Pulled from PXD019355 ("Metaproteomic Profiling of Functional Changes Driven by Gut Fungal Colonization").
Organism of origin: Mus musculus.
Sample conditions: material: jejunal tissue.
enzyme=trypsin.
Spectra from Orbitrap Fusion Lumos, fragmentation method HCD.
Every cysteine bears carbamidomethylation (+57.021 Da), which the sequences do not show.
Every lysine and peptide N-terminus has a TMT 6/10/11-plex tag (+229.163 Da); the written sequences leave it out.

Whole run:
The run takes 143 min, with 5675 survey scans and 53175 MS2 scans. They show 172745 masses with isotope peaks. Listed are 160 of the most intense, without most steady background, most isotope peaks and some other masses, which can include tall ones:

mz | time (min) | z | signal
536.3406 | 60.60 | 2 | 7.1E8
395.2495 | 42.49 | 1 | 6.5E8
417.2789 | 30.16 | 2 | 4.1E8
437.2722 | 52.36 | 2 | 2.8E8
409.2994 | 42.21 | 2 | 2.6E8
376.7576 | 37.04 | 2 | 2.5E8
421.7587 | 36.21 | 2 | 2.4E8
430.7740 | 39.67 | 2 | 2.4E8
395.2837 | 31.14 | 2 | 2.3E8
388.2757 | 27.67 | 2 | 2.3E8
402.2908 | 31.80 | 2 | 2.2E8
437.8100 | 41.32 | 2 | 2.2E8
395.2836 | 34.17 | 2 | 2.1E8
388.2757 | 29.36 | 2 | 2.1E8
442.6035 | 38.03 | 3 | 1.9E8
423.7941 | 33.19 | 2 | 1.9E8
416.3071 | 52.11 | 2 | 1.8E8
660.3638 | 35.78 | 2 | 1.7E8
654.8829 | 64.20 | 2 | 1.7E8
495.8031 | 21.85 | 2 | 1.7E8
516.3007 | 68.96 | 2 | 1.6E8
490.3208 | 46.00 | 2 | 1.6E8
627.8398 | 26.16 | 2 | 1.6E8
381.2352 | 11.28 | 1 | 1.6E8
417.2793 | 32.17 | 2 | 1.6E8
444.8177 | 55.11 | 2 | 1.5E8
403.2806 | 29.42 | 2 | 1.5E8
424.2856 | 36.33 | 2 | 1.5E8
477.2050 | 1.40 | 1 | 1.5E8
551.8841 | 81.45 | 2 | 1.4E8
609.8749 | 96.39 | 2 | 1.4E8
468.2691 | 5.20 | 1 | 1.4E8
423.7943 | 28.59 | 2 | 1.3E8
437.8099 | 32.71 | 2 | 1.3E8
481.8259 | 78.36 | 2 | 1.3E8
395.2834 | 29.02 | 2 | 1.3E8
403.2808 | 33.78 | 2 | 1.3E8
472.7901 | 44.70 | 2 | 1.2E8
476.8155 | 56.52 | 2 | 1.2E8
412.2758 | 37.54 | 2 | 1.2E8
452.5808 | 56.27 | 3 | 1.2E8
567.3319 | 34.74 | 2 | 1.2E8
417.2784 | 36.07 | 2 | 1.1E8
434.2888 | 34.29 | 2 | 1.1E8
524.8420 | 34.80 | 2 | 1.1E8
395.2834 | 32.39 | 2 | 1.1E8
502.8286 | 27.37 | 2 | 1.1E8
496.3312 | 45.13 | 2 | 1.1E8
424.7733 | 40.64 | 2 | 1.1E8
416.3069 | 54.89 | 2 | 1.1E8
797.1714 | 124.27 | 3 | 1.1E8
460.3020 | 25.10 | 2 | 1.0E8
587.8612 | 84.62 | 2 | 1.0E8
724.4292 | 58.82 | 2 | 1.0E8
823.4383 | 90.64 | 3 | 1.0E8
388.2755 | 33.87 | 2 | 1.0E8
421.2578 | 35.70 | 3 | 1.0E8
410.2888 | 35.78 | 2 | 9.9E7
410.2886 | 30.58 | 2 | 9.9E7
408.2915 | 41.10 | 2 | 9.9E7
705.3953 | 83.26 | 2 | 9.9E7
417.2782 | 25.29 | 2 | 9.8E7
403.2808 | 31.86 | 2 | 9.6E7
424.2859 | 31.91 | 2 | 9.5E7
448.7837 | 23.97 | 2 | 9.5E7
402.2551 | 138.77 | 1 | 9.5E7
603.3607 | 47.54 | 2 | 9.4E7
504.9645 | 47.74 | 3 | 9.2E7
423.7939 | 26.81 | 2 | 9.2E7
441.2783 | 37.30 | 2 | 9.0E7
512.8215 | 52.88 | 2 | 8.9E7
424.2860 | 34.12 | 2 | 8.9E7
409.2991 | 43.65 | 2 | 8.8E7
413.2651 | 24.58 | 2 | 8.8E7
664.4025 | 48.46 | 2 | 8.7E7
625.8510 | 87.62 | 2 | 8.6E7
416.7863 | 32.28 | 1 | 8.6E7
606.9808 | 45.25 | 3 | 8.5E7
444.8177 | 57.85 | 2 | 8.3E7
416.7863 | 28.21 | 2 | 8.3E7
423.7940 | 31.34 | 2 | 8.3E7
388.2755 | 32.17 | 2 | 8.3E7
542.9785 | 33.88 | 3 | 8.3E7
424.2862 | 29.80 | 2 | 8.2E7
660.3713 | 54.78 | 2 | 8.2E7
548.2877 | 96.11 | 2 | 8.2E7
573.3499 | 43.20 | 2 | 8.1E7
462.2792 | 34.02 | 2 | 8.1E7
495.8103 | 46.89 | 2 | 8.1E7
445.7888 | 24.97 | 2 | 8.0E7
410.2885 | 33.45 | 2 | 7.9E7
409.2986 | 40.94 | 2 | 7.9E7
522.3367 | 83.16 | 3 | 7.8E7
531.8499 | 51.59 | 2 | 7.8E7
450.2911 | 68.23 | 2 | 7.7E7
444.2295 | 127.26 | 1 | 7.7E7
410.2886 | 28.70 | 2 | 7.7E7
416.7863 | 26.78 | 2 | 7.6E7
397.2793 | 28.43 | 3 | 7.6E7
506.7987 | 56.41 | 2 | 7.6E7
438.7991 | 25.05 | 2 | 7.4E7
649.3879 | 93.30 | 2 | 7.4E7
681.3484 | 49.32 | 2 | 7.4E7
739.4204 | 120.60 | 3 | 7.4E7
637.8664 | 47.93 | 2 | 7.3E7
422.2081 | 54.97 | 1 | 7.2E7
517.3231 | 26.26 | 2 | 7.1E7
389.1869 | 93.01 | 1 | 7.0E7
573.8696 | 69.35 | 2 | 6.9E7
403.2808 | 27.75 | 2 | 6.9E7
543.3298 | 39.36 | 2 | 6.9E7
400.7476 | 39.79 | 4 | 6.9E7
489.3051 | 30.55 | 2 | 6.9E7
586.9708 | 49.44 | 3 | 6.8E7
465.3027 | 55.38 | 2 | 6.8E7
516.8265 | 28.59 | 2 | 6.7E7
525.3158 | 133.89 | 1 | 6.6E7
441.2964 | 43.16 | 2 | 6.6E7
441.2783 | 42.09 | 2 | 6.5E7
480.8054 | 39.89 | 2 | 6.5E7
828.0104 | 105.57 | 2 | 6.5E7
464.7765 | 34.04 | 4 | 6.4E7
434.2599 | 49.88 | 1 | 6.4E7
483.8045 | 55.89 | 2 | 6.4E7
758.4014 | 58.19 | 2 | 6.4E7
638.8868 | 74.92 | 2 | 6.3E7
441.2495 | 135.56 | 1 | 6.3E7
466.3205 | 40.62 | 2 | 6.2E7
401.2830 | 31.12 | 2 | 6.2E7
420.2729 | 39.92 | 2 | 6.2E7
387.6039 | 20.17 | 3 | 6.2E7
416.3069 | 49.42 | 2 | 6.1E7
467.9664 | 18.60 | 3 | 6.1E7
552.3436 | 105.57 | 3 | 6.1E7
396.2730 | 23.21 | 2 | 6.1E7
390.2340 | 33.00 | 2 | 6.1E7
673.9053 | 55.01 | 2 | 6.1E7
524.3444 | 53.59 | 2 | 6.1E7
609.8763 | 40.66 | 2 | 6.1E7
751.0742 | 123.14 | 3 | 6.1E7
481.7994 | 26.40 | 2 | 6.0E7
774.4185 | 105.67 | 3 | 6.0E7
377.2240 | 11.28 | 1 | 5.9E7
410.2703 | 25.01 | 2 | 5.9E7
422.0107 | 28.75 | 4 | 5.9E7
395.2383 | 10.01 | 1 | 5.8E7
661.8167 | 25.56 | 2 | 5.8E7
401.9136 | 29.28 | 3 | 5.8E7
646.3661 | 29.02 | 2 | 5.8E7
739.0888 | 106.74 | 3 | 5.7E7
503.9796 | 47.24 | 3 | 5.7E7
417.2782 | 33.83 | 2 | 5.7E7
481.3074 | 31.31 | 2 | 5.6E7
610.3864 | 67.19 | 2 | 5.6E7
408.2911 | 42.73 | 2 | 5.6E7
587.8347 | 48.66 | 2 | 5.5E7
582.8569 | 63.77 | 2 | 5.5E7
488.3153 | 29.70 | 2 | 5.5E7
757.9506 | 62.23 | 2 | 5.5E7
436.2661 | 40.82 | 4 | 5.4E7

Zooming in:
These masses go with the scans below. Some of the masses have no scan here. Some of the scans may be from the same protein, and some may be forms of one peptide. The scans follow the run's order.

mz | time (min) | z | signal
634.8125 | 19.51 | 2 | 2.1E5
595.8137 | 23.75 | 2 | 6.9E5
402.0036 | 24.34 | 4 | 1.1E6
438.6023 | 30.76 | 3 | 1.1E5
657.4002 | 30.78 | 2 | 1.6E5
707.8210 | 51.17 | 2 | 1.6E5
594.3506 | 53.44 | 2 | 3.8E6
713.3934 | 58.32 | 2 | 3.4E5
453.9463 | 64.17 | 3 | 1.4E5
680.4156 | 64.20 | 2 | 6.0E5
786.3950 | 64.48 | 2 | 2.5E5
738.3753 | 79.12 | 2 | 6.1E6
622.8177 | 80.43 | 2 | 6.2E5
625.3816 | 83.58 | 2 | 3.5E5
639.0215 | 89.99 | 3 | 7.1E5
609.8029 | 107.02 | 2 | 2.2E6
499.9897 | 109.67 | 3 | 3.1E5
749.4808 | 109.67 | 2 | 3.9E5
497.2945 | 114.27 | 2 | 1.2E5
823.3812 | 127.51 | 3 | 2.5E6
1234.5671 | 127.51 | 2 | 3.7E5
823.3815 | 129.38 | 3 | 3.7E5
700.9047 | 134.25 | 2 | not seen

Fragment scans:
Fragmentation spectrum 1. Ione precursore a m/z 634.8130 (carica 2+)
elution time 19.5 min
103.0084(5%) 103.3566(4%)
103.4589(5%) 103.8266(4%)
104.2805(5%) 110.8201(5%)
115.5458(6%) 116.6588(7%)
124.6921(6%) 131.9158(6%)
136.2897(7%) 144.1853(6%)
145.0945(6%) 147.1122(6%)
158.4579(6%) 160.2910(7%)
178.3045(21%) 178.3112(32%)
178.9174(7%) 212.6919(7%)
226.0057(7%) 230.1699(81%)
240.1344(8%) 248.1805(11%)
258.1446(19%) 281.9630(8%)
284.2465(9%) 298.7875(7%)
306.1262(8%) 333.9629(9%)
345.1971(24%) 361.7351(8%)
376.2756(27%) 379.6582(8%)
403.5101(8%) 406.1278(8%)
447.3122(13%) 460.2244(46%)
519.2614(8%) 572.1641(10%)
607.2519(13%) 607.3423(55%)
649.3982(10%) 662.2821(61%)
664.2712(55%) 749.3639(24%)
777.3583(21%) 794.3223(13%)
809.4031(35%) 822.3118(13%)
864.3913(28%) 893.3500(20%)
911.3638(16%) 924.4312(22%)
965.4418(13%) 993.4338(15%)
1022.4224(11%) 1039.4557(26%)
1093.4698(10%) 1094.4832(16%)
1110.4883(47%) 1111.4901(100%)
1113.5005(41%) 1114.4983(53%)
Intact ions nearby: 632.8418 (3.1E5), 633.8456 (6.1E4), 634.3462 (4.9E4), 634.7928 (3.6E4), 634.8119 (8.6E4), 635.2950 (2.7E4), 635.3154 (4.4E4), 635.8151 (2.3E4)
Top candidate: DDSDCAK (confident)
Source protein: Disintegrin and metalloproteinase domain-containing protein 10 (Adam10, O35598)
Fragment assignments: 230.1699 = whole tag | 345.1971 = b_1 | 376.2756 = y_1 | 447.3122 = y_2 | 460.2244 = b_2 | 519.2614 = a_3 | 607.3423 = y_3 | 662.2821 = b_4 | 794.3223 = a_5 | 809.4031 = y_5 | 822.3118 = b_5 | 893.3500 = b_6 | 924.4312 = y_6

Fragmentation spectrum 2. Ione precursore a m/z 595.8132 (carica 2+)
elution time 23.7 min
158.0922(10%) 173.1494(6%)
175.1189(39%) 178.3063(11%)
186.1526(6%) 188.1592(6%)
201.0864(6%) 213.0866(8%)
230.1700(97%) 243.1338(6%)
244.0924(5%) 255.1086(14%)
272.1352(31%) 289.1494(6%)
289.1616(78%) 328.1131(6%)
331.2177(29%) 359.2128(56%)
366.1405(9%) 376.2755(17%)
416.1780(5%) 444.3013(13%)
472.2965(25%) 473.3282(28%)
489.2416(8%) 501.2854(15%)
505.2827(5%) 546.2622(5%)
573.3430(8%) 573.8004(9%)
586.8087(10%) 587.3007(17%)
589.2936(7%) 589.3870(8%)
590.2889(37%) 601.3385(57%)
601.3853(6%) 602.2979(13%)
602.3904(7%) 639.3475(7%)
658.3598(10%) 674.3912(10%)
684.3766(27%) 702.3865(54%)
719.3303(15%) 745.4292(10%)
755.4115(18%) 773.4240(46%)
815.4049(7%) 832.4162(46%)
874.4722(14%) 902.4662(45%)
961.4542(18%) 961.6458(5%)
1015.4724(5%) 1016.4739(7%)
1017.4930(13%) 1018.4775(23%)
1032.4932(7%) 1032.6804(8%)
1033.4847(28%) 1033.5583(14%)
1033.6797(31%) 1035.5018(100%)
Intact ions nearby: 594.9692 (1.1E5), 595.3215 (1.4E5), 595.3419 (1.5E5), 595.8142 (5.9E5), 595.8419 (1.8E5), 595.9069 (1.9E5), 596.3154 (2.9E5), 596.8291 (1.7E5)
Top candidate: ELETAQDR (confident)
Source protein: Nucleoprotein TPR (Tpr, F6ZDS4)
Fragment assignments: 158.0922 = y_1-NH3 | 175.1189 = y_1 | 230.1700 = whole tag | 243.1338 = internal LE | 244.0924 = internal QD | 272.1352 = y_2-H2O | 331.2177 = a_1 | 359.2128 = b_1 | 416.1780 = internal TAQD | 444.3013 = a_2 | 472.2965 = b_2 | 489.2416 = y_4 | 573.3430 = a_3 | 586.8087 = prec-H2O(2+) | 587.3007 = prec-NH3(2+) | 590.2889 = y_5 | 601.3385 = b_3 | 674.3912 = a_4 | 684.3766 = b_4-H2O | 702.3865 = b_4 | 719.3303 = y_6 | 745.4292 = a_5 | 755.4115 = b_5-H2O | 773.4240 = b_5 | 832.4162 = y_7

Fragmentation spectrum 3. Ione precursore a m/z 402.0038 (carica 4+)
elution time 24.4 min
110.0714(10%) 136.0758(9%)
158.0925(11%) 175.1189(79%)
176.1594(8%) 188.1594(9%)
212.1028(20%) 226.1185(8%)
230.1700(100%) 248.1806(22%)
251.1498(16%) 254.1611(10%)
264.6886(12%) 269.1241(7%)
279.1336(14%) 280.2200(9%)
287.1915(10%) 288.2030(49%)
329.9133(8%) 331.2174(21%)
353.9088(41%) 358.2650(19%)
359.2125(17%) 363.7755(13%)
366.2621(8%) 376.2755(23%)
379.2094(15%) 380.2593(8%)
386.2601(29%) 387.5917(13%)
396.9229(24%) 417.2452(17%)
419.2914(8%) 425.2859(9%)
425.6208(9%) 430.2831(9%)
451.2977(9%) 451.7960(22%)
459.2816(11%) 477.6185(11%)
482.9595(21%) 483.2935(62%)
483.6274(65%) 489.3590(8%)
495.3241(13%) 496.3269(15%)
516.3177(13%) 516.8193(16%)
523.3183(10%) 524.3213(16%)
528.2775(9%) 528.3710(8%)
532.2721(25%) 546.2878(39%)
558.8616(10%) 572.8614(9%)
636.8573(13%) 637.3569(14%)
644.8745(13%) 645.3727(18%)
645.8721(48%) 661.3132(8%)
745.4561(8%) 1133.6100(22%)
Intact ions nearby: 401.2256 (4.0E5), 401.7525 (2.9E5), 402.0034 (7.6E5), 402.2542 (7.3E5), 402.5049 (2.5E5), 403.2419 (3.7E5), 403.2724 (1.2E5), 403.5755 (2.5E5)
Top candidate: no confident match

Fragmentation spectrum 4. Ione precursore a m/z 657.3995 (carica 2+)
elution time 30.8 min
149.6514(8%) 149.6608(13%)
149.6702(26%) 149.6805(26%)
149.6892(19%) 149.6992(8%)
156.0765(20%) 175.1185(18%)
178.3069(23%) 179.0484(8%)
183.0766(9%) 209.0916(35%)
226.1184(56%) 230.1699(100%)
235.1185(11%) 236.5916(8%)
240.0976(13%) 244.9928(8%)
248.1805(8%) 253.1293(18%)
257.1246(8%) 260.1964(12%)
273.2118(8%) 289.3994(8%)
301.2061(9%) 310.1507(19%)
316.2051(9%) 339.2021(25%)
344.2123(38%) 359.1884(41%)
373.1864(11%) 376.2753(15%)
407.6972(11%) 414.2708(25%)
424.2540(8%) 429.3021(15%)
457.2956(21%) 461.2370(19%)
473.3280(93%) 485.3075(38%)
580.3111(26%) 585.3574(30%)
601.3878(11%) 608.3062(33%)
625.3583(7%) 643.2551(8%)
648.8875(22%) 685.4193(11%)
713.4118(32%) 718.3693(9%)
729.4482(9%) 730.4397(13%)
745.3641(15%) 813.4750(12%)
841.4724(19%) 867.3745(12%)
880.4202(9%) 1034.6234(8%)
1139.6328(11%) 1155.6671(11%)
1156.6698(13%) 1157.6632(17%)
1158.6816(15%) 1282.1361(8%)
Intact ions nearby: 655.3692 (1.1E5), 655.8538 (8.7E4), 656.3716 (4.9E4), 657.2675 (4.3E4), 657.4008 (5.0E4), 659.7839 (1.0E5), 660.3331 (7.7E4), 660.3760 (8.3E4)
Top candidate: NLQQQPK (confident)
Source protein: Serine/threonine-protein kinase PAK 1 (Pak1, O88643) (or a close relative)
Fragment assignments: 230.1699 = whole tag | 344.2123 = b_1 | 376.2753 = y_1 | 429.3021 = a_2 | 457.2956 = b_2 | 473.3280 = y_2 | 585.3574 = b_3 | 601.3878 = y_3 | 648.8875 = prec-NH3(2+) | 685.4193 = a_4 | 713.4118 = b_4 | 729.4482 = y_4 | 813.4750 = a_5 | 841.4724 = b_5

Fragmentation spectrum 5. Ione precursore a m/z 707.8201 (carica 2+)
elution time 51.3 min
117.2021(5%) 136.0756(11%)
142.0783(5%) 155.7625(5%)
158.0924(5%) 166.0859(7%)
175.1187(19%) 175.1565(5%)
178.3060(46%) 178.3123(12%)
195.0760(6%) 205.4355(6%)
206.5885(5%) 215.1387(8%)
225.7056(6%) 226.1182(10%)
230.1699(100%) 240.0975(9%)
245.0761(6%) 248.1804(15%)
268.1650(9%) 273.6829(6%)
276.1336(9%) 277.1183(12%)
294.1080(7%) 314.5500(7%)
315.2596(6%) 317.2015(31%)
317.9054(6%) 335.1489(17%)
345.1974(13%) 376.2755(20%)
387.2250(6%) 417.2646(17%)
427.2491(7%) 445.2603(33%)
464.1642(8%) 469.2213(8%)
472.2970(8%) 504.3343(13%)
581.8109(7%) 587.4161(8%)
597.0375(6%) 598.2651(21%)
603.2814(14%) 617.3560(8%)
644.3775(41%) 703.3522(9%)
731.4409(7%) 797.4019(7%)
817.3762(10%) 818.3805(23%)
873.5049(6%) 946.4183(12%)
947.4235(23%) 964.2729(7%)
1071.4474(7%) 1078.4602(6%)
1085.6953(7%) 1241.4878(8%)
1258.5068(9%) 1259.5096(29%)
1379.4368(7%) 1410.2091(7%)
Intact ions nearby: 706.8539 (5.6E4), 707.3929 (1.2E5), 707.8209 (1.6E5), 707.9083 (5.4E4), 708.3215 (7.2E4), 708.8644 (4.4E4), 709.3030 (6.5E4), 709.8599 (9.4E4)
Top candidate: DEEVDEMYR (confident)
Source protein: Myosin regulatory light polypeptide 9 (Myl9, Q9CQ19)
Fragment assignments: 136.0756 = Imm-Y | 158.0924 = y_1-NH3 | 175.1187 = y_1 | 230.1699 = whole tag | 317.2015 = a_1 | 345.1974 = b_1 | 469.2213 = y_3 | 598.2651 = y_4 | 603.2814 = b_3 | 817.3762 = b_5 | 946.4183 = b_6

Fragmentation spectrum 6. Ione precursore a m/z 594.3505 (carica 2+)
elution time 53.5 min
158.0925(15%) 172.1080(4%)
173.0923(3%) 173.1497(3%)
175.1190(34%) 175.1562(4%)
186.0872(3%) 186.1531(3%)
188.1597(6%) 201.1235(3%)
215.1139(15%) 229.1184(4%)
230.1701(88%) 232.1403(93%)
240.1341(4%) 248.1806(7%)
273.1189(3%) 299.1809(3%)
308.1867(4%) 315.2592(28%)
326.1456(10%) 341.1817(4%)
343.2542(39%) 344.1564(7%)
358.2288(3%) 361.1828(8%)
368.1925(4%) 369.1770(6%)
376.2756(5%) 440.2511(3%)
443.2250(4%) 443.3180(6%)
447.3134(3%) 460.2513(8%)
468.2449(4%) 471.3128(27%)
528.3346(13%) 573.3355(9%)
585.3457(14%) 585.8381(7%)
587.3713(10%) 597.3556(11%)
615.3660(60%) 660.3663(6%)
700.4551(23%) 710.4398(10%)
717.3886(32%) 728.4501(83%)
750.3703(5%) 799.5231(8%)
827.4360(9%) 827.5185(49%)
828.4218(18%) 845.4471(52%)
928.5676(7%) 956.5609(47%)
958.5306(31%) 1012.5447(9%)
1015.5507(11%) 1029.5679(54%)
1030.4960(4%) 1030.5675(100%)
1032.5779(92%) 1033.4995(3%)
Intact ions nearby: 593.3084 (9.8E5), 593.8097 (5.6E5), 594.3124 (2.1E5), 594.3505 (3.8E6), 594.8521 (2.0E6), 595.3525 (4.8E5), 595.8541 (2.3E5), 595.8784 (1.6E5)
Top candidate: LNGTIVEGR (confident)
Source protein: RNA binding protein fox-1 homolog 3 (Rbfox3, Q8BIF2)
Fragment assignments: 158.0925 = y_1-NH3 | 175.1190 = y_1 | 201.1235 = internal VE-CO | 215.1139 = y_2-NH3 | 229.1184 = internal VE | 230.1701 = whole tag | 232.1403 = y_2 | 273.1189 = internal NGT | 315.2592 = a_1 | 343.2542 = b_1 | 344.1564 = y_3-NH3 | 361.1828 = y_3 | 443.2250 = y_4-NH3 | 460.2513 = y_4 | 573.3355 = y_5 | 585.3457 = prec-H2O(2+) | 585.8381 = prec-NH3(2+) | 587.3713 = a_4 | 597.3556 = b_4-H2O | 615.3660 = b_4 | 700.4551 = a_5 | 710.4398 = b_5-H2O | 728.4501 = b_5 | 799.5231 = a_6 | 827.4360 = y_8-H2O | 827.5185 = b_6 | 828.4218 = y_8-NH3 | 845.4471 = y_8 | 928.5676 = a_7 | 956.5609 = b_7

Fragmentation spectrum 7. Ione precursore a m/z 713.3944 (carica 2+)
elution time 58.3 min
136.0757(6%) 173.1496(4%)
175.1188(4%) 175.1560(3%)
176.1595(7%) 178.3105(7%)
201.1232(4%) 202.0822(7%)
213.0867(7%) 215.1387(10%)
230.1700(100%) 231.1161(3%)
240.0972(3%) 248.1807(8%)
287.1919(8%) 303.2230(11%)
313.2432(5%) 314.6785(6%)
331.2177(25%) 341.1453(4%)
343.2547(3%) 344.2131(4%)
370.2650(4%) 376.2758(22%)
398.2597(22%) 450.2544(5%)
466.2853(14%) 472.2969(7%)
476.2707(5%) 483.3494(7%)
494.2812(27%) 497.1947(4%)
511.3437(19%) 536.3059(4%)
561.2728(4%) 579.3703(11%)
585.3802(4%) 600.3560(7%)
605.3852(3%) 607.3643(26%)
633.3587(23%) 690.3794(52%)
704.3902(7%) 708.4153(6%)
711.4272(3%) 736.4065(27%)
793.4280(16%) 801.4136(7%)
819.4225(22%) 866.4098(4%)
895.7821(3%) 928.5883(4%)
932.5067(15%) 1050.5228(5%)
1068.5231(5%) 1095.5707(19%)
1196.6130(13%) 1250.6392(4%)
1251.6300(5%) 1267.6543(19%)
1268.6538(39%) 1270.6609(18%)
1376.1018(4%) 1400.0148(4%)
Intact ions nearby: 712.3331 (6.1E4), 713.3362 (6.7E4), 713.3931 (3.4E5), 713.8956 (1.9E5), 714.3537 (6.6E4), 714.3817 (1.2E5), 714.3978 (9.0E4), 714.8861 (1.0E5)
Top candidate: TYLEGPCK (confident)
Source protein: H-2 class I histocompatibility antigen, TLA(B) alpha chain (H2-T3, P14432)
Fragment assignments: 136.0757 = Imm-Y | 230.1700 = whole tag | 303.2230 = a_1 | 331.2177 = b_1 | 376.2758 = y_1 | 466.2853 = a_2 | 476.2707 = b_2-H2O | 494.2812 = b_2 | 536.3059 = y_2 | 579.3703 = a_3 | 607.3643 = b_3 | 633.3587 = y_3 | 690.3794 = y_4 | 704.3902 = prec-H2O(2+) | 708.4153 = a_4 | 736.4065 = b_4 | 793.4280 = b_5 | 801.4136 = y_5-H2O | 819.4225 = y_5 | 932.5067 = y_6 | 1095.5707 = y_7

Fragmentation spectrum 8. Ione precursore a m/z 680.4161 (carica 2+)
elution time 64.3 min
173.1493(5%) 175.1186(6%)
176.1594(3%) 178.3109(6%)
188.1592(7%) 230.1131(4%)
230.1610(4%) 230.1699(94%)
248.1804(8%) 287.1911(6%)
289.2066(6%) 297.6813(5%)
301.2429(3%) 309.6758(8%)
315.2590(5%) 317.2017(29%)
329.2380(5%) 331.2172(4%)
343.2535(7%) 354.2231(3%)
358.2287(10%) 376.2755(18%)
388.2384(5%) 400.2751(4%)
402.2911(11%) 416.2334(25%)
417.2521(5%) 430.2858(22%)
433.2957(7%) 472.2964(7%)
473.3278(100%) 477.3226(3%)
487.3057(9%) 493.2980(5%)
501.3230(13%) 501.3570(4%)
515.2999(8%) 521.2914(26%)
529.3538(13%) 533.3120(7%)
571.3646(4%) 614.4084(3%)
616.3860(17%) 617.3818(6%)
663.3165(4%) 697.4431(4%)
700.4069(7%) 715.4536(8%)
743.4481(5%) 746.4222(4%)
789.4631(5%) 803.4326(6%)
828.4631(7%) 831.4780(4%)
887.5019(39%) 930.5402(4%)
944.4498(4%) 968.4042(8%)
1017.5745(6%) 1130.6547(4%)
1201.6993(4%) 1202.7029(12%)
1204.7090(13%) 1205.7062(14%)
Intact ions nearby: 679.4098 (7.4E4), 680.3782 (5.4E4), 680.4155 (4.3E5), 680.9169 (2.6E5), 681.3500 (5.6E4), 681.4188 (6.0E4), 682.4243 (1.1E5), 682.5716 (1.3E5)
Top candidate: SIVSVGDPK (confident)
Source protein: Serine/threonine-protein kinase PAK 1 (Pak1, O88643) (or a close relative)
Fragment assignments: 230.1699 = whole tag | 289.2066 = a_1 | 317.2017 = b_1 | 376.2755 = y_1 | 402.2911 = a_2 | 430.2858 = b_2 | 473.3278 = y_2 | 501.3570 = a_3 | 529.3538 = b_3 | 616.3860 = b_4 | 697.4431 = b_5-H2O | 715.4536 = b_5 | 831.4780 = y_6 | 887.5019 = b_7 | 930.5402 = y_7

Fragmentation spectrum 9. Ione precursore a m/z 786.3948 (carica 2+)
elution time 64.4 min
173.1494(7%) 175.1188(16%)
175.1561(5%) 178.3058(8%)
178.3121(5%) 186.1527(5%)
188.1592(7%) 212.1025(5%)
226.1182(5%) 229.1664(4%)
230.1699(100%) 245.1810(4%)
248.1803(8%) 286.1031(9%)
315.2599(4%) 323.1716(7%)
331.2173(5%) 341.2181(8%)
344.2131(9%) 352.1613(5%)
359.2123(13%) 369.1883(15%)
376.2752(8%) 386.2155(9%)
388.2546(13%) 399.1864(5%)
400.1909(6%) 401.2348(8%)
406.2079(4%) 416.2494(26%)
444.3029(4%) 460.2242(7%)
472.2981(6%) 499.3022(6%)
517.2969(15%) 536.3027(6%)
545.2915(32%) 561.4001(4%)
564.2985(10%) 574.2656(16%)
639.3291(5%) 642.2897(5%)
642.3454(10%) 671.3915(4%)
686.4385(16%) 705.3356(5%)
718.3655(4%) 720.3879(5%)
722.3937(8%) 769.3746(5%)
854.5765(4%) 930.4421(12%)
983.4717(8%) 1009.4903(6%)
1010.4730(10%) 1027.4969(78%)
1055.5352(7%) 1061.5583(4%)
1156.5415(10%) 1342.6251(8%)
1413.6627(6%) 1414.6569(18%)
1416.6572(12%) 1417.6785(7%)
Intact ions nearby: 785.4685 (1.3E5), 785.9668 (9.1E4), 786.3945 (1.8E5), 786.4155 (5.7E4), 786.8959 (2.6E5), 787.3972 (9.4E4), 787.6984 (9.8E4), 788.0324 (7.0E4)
Top candidate: WEPPQTSMPNR (confident)
Source protein: H-2 class I histocompatibility antigen, TLA(B) alpha chain (H2-T3, P14432)
Fragment assignments: 175.1188 = y_1 | 230.1699 = whole tag | 323.1716 = internal PPQ | 369.1883 = y_3-NH3 | 386.2155 = y_3 | 388.2546 = a_1 | 416.2494 = b_1 | 517.2969 = a_2 | 545.2915 = b_2 | 642.2897 = internal PPQTSM | 642.3454 = b_3 | 705.3356 = y_6 | 930.4421 = y_8 | 1009.4903 = y_9-H2O | 1010.4730 = y_9-NH3 | 1027.4969 = y_9 | 1055.5352 = b_7 | 1156.5415 = y_10

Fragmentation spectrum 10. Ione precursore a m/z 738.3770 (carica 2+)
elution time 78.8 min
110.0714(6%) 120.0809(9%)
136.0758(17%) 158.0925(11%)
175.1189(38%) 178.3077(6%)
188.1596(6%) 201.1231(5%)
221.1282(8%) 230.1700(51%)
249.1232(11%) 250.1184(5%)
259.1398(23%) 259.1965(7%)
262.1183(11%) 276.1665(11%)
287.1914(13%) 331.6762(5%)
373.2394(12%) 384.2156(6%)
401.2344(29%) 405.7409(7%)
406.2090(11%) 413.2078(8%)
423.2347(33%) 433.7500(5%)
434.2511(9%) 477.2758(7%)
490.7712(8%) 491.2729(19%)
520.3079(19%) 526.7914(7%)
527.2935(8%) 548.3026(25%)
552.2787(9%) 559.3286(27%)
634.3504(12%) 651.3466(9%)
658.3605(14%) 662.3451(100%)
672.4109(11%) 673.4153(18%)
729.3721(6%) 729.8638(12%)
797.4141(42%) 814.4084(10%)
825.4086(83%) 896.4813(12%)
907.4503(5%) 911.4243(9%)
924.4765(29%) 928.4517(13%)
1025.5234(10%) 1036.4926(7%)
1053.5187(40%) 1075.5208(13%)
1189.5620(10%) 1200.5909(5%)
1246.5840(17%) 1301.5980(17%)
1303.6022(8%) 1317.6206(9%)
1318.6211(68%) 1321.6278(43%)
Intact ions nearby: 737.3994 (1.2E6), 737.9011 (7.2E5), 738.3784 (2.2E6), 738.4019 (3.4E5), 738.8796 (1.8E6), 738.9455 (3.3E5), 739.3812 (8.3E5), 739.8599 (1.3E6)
Top candidate: GNFNYVEFTR (confident)
Source protein: Myosin regulatory light polypeptide 9 (Myl9, Q9CQ19)
Fragment assignments: 120.0809 = Imm-F | 136.0758 = Imm-Y | 158.0925 = y_1-NH3 | 175.1189 = y_1 | 221.1282 = internal FT-CO | 230.1700 = whole tag | 249.1232 = internal FT | 259.1398 = y_2-NH3 | 259.1965 = a_1 | 262.1183 = internal NF | 276.1665 = y_2 | 287.1914 = b_1 | 373.2394 = a_2 | 401.2344 = b_2 | 406.2090 = y_3-NH3 | 423.2347 = y_3 | 520.3079 = a_3 | 548.3026 = b_3 | 552.2787 = y_4 | 634.3504 = a_4 | 651.3466 = y_5 | 662.3451 = b_4 | 729.3721 = prec-H2O(2+) | 729.8638 = prec-NH3(2+) | 797.4141 = a_5 | 814.4084 = y_6 | 825.4086 = b_5 | 896.4813 = a_6 | 907.4503 = b_6-NH3 | 911.4243 = y_7-NH3 | 924.4765 = b_6 | 928.4517 = y_7 | 1025.5234 = a_7 | 1036.4926 = b_7-NH3 | 1053.5187 = b_7 | 1075.5208 = y_8 | 1189.5620 = y_9 | 1200.5909 = b_8

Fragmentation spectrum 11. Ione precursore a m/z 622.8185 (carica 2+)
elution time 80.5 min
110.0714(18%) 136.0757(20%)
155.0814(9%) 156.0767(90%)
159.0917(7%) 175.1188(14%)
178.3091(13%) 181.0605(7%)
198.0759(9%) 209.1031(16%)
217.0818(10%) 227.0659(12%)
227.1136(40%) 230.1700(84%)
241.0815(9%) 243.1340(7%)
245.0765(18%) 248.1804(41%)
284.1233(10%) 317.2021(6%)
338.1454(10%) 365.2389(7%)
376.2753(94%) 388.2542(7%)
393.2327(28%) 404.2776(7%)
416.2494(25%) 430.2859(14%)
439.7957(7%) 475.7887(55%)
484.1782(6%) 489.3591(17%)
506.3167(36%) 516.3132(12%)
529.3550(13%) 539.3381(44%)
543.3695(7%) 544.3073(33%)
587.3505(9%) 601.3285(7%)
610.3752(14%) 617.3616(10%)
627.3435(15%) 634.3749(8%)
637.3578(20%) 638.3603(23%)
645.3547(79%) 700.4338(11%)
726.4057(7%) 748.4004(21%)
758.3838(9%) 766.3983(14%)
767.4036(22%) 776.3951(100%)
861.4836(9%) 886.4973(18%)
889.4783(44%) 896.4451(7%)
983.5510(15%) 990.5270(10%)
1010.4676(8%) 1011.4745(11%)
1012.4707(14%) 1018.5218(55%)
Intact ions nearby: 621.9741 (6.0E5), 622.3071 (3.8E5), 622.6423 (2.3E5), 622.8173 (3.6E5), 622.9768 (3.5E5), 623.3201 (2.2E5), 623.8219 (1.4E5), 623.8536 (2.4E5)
Top candidate: WQTMIEAH (confident)
Source protein: Small ribosomal subunit protein eS1 (Rps3a, P97351)
Fragment assignments: 110.0714 = Imm-H | 156.0767 = y_1 | 159.0917 = Imm-W | 209.1031 = y_2-H2O | 227.1136 = y_2 | 230.1700 = whole tag | 338.1454 = y_3-H2O | 388.2542 = a_1 | 416.2494 = b_1 | 516.3132 = a_2 | 544.3073 = b_2 | 617.3616 = a_3 | 627.3435 = b_3-H2O | 645.3547 = b_3 | 748.4004 = a_4 | 758.3838 = b_4-H2O | 776.3951 = b_4 | 861.4836 = a_5 | 889.4783 = b_5 | 990.5270 = a_6 | 1018.5218 = b_6

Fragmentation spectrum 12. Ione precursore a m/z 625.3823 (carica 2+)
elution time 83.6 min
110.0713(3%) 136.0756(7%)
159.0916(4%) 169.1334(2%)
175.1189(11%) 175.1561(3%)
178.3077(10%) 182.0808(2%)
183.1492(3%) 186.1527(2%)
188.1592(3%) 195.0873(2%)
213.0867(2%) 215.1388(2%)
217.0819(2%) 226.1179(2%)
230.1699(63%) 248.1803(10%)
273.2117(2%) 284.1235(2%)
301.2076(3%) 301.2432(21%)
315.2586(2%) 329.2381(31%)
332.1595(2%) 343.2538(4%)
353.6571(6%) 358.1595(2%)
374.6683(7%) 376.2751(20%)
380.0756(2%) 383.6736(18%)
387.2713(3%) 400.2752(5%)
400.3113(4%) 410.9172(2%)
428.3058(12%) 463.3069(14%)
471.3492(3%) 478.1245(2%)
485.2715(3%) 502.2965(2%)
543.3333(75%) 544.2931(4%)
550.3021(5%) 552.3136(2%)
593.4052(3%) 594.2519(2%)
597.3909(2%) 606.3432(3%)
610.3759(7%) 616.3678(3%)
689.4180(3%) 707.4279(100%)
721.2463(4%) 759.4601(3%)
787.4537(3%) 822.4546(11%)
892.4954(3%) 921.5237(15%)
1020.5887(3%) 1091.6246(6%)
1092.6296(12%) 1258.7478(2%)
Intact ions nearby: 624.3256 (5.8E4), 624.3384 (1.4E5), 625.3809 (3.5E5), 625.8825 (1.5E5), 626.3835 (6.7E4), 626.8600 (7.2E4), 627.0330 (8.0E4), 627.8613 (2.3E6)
Top candidate: VVDPFSK (confident)
Source protein: Small ribosomal subunit protein eS1 (Rps3a, P97351)
Fragment assignments: 213.0867 = internal DP | 230.1699 = whole tag | 301.2432 = a_1 | 329.2381 = b_1 | 332.1595 = internal PFS | 376.2751 = y_1 | 400.3113 = a_2 | 428.3058 = b_2 | 463.3069 = y_2 | 543.3333 = b_3 | 610.3759 = y_3 | 689.4180 = y_4-H2O | 707.4279 = y_4 | 759.4601 = a_5 | 787.4537 = b_5 | 822.4546 = y_5 | 921.5237 = y_6

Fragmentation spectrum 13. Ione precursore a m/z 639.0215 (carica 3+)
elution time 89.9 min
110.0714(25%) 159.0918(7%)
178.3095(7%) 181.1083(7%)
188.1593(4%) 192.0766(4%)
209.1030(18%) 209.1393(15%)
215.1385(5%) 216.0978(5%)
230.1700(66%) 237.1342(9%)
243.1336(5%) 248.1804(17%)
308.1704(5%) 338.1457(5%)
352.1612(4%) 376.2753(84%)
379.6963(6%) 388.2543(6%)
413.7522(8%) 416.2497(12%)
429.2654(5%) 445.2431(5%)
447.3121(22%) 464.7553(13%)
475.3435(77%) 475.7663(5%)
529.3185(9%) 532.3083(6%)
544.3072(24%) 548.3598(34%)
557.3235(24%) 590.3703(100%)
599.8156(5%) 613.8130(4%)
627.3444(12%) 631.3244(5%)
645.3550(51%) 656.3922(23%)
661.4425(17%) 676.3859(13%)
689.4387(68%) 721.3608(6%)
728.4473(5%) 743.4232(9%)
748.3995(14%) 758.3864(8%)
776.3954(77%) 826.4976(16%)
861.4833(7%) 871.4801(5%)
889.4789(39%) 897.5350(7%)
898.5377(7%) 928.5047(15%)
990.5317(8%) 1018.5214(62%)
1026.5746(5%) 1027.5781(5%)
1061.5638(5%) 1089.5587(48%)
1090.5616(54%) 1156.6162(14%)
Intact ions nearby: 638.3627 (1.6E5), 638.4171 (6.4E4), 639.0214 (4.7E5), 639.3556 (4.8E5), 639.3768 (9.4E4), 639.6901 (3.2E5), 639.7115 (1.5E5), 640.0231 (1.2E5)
Relative to scan 11, the neutral mass is about 670.42 Da heavier. Recurring here: scan 11's b_1, b_2, b_3, b_4, b_5 and b_6. Shifted by that mass: that scan's y_1 to 826.4976 (y_5 here), y_2 to 897.5350 (y_6 here).
Top candidate: WQTMIEAHVDVK (confident)
Source protein: Small ribosomal subunit protein eS1 (Rps3a, P97351)
Fragment assignments: 110.0714 = Imm-H | 159.0918 = Imm-W | 181.1083 = internal AH-CO | 209.1030 = internal AH | 209.1393 = internal HV-CO | 215.1385 = internal IE-CO | 230.1700 = whole tag | 237.1342 = internal HV | 243.1336 = internal IE | 308.1704 = internal AHV | 338.1457 = internal EAH | 352.1612 = internal HVD | 376.2753 = y_1 | 388.2543 = a_1 | 413.7522 = y_5(2+) | 416.2497 = b_1 | 475.3435 = y_2 | 544.3072 = b_2 | 590.3703 = y_3 | 613.8130 = b_8(2+) | 627.3444 = b_3-H2O | 645.3550 = b_3 | 689.4387 = y_4 | 748.3995 = a_4 | 758.3864 = b_4-H2O | 776.3954 = b_4 | 826.4976 = y_5 | 861.4833 = a_5 | 889.4789 = b_5 | 897.5350 = y_6 | 898.5377 = y_6 iso1 | 990.5317 = a_6 | 1018.5214 = b_6 | 1026.5746 = y_7 | 1027.5781 = y_7 iso1 | 1061.5638 = a_7 | 1089.5587 = b_7 | 1090.5616 = b_7 iso1

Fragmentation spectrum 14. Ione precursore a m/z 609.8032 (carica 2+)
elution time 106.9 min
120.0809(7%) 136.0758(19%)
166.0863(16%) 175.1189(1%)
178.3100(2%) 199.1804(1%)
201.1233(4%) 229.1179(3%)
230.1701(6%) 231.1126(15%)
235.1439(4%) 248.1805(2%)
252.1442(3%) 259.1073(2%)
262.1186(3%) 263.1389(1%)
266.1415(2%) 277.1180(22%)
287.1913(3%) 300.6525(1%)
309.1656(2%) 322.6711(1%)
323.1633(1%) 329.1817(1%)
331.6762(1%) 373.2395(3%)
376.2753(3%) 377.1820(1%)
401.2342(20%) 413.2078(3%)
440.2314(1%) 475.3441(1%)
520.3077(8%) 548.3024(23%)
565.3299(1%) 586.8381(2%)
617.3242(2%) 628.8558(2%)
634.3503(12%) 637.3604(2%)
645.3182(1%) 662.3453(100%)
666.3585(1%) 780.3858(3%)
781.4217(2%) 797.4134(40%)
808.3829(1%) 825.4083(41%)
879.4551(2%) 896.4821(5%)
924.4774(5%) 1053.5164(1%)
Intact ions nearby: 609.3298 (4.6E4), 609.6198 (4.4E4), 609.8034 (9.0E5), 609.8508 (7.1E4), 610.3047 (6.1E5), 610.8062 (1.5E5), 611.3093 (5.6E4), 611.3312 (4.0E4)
Against scan 10, this peptide measures about 257.15 Da lighter. The peaks in common include that scan's b_1, b_2, b_3, b_4, b_5, b_6 and b_7. Shifted by that mass: scan 10's y_3 to 166.0863 (y_1 here).
Top candidate: GNFNYVEF (confident)
Source protein: Myosin regulatory light polypeptide 9 (Myl9, Q9CQ19)
Fragment assignments: 120.0809 = Imm-F | 136.0758 = Imm-Y | 166.0863 = y_1 | 201.1233 = internal VE-CO | 229.1179 = internal VE | 230.1701 = whole tag | 235.1439 = internal YV-CO | 262.1186 = internal NF | 263.1389 = internal YV | 277.1180 = y_2-H2O | 287.1913 = b_1 | 373.2395 = a_2 | 377.1820 = internal NYV | 401.2342 = b_2 | 520.3077 = a_3 | 548.3024 = b_3 | 634.3503 = a_4 | 645.3182 = b_4-NH3 | 662.3453 = b_4 | 797.4134 = a_5 | 808.3829 = b_5-NH3 | 825.4083 = b_5 | 896.4821 = a_6 | 924.4774 = b_6 | 1053.5164 = b_7

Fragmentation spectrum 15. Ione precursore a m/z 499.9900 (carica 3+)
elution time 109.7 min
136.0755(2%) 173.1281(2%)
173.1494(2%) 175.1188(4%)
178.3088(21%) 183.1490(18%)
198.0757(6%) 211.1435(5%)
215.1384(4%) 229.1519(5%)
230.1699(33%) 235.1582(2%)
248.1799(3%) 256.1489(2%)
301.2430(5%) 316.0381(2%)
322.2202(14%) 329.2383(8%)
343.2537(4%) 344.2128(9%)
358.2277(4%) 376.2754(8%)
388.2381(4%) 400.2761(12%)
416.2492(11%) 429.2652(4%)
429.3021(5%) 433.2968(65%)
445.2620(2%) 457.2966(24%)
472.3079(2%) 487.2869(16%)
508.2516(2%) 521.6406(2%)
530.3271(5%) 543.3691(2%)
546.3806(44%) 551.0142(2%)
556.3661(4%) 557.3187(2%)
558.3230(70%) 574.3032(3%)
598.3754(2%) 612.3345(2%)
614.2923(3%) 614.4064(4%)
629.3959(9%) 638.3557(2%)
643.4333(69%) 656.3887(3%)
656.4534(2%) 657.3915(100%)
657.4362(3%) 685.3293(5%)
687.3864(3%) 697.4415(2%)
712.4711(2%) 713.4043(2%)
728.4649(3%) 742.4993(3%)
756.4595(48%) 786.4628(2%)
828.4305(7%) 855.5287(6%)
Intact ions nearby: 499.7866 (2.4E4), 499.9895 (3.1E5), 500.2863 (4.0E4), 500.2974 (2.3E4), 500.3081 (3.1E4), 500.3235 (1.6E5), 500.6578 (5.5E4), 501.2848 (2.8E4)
Top candidate: WAAVVVPLGK (confident)
Source protein: H-2 class I histocompatibility antigen, TLA(B) alpha chain (H2-T3, P14432) (or a close relative)
Fragment assignments: 183.1490 = internal PL-CO | 211.1435 = internal PL | 230.1699 = whole tag | 322.2202 = y_4(2+) | 376.2754 = y_1 | 416.2492 = b_1 | 433.2968 = y_2 | 487.2869 = b_2 | 530.3271 = a_3 | 546.3806 = y_3 | 558.3230 = b_3 | 629.3959 = a_4 | 643.4333 = y_4 | 657.3915 = b_4 | 728.4649 = a_5 | 742.4993 = y_5 | 756.4595 = b_5 | 855.5287 = b_6

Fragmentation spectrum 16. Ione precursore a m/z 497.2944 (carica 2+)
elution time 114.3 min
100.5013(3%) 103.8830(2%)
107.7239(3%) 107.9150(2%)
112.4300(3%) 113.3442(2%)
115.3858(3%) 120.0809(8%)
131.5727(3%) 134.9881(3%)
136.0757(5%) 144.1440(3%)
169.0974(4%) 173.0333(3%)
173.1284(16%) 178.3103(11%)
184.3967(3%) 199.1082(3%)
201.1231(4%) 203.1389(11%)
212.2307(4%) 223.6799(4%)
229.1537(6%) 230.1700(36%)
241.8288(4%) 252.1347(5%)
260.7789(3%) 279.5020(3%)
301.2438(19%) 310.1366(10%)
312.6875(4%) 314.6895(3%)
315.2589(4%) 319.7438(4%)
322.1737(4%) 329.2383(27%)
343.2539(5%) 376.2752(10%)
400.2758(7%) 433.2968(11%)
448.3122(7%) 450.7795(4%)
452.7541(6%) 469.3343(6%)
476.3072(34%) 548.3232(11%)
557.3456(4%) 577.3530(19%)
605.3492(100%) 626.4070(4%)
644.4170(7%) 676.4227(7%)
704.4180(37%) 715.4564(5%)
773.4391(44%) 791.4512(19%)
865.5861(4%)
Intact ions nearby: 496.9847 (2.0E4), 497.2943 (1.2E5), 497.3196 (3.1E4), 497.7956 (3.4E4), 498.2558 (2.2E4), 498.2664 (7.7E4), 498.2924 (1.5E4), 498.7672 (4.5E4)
Top candidate: VFEVSLA (probable)
Source protein: Small ribosomal subunit protein eS1 (Rps3a, P97351)
Fragment assignments: 120.0809 = Imm-F | 173.1284 = internal SL-CO | 201.1231 = internal SL | 203.1389 = y_2 | 230.1700 = whole tag | 301.2438 = a_1 | 329.2383 = b_1 | 448.3122 = a_2 | 476.3072 = b_2 | 577.3530 = a_3 | 605.3492 = b_3 | 676.4227 = a_4 | 704.4180 = b_4 | 773.4391 = b_5-H2O | 791.4512 = b_5

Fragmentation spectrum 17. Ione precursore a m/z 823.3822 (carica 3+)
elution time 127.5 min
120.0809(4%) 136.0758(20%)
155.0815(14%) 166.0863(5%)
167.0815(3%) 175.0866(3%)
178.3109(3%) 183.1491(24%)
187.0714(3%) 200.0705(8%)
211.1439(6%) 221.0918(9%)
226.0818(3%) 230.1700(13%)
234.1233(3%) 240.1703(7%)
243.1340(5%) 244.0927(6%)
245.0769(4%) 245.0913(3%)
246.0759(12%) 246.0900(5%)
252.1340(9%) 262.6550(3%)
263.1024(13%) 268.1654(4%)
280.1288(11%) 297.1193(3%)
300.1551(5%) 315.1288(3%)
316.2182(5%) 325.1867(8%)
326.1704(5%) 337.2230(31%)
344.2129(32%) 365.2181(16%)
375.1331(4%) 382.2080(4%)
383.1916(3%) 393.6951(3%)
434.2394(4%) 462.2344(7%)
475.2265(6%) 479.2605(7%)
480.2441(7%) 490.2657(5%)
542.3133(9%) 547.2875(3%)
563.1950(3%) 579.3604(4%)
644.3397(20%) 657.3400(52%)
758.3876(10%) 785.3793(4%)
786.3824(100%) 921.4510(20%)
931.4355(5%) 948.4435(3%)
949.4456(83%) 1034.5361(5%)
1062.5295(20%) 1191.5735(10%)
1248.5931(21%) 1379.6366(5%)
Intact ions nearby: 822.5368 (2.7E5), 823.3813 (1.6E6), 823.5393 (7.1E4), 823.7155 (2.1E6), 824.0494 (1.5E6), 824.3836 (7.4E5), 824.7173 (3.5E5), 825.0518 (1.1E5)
Top candidate: NPTDEYLEGMMNEAPGPINF (confident)
Source protein: Myosin regulatory light polypeptide 9 (Myl9, Q9CQ19)
Fragment assignments: 120.0809 = Imm-F | 136.0758 = Imm-Y | 155.0815 = internal PG | 166.0863 = y_1 | 183.1491 = internal PI-CO | 187.0714 = internal EG | 211.1439 = internal PI | 226.0818 = internal NE-H2O | 230.1700 = whole tag | 243.1340 = internal LE | 244.0927 = internal NE | 245.0769 = internal DE | 246.0900 = internal MN | 252.1340 = internal PGP | 263.1024 = y_2-NH3 | 268.1654 = internal GPI | 280.1288 = y_2 | 297.1193 = internal NEA-H2O | 300.1551 = internal LEG | 315.1288 = internal NEA | 316.2182 = a_1 | 325.1867 = internal PIN | 344.2129 = b_1 | 365.2181 = internal PGPI | 375.1331 = internal MNE | 382.2080 = internal GPIN | 479.2605 = internal PGPIN | 490.2657 = y_4 | 542.3133 = b_3 | 547.2875 = y_5 | 644.3397 = y_6 | 657.3400 = b_4 | 758.3876 = a_5 | 786.3824 = b_5 | 921.4510 = a_6 | 931.4355 = b_6-H2O | 949.4456 = b_6 | 1034.5361 = a_7 | 1062.5295 = b_7 | 1191.5735 = b_8 | 1248.5931 = b_9 | 1379.6366 = b_10

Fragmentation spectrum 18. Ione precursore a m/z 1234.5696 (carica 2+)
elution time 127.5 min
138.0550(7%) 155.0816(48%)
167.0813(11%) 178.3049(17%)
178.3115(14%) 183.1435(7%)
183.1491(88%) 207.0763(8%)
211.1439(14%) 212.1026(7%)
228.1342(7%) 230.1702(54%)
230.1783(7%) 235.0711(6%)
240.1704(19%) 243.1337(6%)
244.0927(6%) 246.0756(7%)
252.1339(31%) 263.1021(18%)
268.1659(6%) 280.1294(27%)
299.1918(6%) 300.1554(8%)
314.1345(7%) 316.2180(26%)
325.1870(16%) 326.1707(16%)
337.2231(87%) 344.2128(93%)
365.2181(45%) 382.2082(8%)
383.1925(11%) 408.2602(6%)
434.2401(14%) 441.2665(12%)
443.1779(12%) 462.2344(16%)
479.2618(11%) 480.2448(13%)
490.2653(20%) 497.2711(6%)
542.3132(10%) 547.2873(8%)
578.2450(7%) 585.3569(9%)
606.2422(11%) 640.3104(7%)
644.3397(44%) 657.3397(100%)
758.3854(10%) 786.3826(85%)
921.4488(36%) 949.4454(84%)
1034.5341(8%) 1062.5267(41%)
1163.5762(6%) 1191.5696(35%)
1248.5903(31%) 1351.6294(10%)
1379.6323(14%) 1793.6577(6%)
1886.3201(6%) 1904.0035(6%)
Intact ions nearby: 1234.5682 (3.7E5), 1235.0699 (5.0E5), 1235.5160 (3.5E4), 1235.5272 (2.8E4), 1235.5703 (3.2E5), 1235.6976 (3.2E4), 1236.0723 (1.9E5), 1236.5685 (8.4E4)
The same neutral mass as scan 17, at another charge and at about the same time. Recurring here: that scan's b_7, b_8, b_9, b_10, y_2, y_4, y_5 and y_6.
Top candidate: NPTDEYLEGMMNEAPGPINF (confident)
Source protein: Myosin regulatory light polypeptide 9 (Myl9, Q9CQ19)
Fragment assignments: 155.0816 = internal PG | 183.1491 = internal PI-CO | 211.1439 = internal PI | 228.1342 = internal IN | 230.1702 = whole tag | 243.1337 = internal LE | 244.0927 = internal NE | 252.1339 = internal PGP | 263.1021 = y_2-NH3 | 268.1659 = internal GPI | 280.1294 = y_2 | 300.1554 = internal LEG | 314.1345 = internal PTD | 316.2180 = a_1 | 325.1870 = internal PIN | 344.2128 = b_1 | 365.2181 = internal PGPI | 382.2082 = internal GPIN | 441.2665 = b_2 | 443.1779 = internal PTDE | 479.2618 = internal PGPIN | 490.2653 = y_4 | 542.3132 = b_3 | 547.2873 = y_5 | 606.2422 = internal PTDEY | 640.3104 = b_4-NH3 | 644.3397 = y_6 | 657.3397 = b_4 | 758.3854 = a_5 | 786.3826 = b_5 | 921.4488 = a_6 | 949.4454 = b_6 | 1034.5341 = a_7 | 1062.5267 = b_7 | 1163.5762 = a_8 | 1191.5696 = b_8 | 1248.5903 = b_9 | 1379.6323 = b_10

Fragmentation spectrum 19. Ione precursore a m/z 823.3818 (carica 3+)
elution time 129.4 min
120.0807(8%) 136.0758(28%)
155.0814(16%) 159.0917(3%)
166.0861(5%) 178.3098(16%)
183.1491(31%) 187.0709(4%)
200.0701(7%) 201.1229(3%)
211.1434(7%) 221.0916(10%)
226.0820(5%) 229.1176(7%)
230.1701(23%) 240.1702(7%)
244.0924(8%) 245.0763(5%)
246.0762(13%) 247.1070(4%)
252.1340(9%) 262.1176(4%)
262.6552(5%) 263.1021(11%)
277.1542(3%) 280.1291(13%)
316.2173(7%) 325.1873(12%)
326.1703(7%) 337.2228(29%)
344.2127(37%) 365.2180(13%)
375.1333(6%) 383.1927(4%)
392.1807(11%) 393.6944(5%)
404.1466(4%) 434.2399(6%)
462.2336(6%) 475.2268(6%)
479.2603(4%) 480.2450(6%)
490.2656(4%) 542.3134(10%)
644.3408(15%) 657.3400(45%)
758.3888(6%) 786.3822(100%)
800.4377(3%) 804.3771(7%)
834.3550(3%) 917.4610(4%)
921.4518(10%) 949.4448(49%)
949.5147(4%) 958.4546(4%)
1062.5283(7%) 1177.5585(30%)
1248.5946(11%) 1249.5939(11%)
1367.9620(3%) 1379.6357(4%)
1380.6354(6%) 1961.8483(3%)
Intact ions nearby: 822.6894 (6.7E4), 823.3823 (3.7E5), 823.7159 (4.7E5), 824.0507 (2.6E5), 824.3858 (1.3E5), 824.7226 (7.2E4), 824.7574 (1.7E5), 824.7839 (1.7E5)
The same neutral mass as scan 18, at another charge, but 2 min later. The peaks in common include that scan's b_5, b_6, b_7, b_9, b_10, y_2, y_4 and y_6.
Top candidate: NPTDEYLEGMMNEAPGPINF (confident)
Source protein: Myosin regulatory light polypeptide 9 (Myl9, Q9CQ19)
Fragment assignments: 120.0807 = Imm-F | 136.0758 = Imm-Y | 155.0814 = internal PG | 166.0861 = y_1 | 183.1491 = internal PI-CO | 187.0709 = internal EG | 211.1434 = internal PI | 226.0820 = internal NE-H2O | 230.1701 = whole tag | 244.0924 = internal NE | 245.0763 = internal DE | 252.1340 = internal PGP | 262.1176 = y_2-H2O | 263.1021 = y_2-NH3 | 277.1542 = internal YL | 280.1291 = y_2 | 316.2173 = a_1 | 325.1873 = internal PIN | 344.2127 = b_1 | 365.2180 = internal PGPI | 375.1333 = internal MNE | 479.2603 = internal PGPIN | 490.2656 = y_4 | 542.3134 = b_3 | 644.3408 = y_6 | 657.3400 = b_4 | 758.3888 = a_5 | 786.3822 = b_5 | 921.4518 = a_6 | 949.4448 = b_6 | 958.4546 = y_9 | 1062.5283 = b_7 | 1248.5946 = b_9 | 1249.5939 = b_9 iso1 | 1379.6357 = b_10 | 1380.6354 = b_10 iso1 | 1961.8483 = b_16-NH3

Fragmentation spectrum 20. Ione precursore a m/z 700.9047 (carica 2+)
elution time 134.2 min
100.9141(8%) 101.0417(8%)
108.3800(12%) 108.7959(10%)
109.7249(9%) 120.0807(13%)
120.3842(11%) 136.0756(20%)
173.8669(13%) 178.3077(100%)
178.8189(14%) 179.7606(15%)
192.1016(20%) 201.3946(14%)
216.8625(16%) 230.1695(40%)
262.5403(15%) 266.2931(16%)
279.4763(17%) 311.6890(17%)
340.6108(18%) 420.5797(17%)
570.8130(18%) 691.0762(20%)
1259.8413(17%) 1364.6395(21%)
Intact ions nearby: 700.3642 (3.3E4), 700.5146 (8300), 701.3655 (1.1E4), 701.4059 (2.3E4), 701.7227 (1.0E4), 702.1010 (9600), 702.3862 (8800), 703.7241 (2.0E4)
Top candidate: no reliable match

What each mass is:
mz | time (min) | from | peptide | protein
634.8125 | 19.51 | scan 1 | DDSDCAK | Adam10
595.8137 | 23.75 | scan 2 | ELETAQDR | Tpr
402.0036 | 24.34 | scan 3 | not assigned | -
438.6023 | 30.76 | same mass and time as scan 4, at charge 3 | NLQQQPK | Pak1 (or a close relative)
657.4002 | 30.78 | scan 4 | NLQQQPK | Pak1 (or a close relative)
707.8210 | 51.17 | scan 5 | DEEVDEMYR | Myl9
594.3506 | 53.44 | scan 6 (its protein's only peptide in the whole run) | LNGTIVEGR | Rbfox3 (rests on one peptide)
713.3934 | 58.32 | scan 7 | TYLEGPCK | H2-T3
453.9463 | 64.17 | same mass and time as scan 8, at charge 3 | SIVSVGDPK | Pak1 (or a close relative)
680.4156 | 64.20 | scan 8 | SIVSVGDPK | Pak1 (or a close relative)
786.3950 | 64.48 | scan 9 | WEPPQTSMPNR | H2-T3
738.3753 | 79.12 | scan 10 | GNFNYVEFTR | Myl9
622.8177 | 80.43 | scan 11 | WQTMIEAH | Rps3a
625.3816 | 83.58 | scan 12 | VVDPFSK | Rps3a
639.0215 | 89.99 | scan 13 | WQTMIEAHVDVK | Rps3a
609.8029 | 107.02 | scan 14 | GNFNYVEF | Myl9
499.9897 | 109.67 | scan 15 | WAAVVVPLGK | H2-T3 (or a close relative)
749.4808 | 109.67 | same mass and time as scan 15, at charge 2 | WAAVVVPLGK | H2-T3 (or a close relative)
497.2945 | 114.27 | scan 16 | VFEVSLA | Rps3a
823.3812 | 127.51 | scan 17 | NPTDEYLEGMMNEAPGPINF | Myl9
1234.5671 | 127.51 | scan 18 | NPTDEYLEGMMNEAPGPINF | Myl9
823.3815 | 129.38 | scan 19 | NPTDEYLEGMMNEAPGPINF | Myl9
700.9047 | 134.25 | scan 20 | not assigned | -

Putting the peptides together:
- Scans 4 and 8: 2 peptides of Serine/threonine-protein kinase PAK 1 (Pak1, O88643). These scans cover residues 259-267 and 302-308 of its 545 residues. Each could also come from a close relative.
- Scans 5, 10, 14, 17, 18 and 19: 4 peptides of Myosin regulatory light polypeptide 9 (Myl9, Q9CQ19). These scans cover residues 64-83, 136-144 and 152-161 of its 172 residues.
- Scans 7, 9 and 15: 3 peptides of H-2 class I histocompatibility antigen, TLA(B) alpha chain (H2-T3, P14432). These scans cover residues 184-191, 270-279 and 300-310 of its 384 residues. 1 of the peptides could also come from a close relative.
- Scans 11, 12, 13 and 16: 4 peptides of Small ribosomal subunit protein eS1 (Rps3a, P97351). These scans cover residues 21-27, 66-72 and 117-128 of its 264 residues.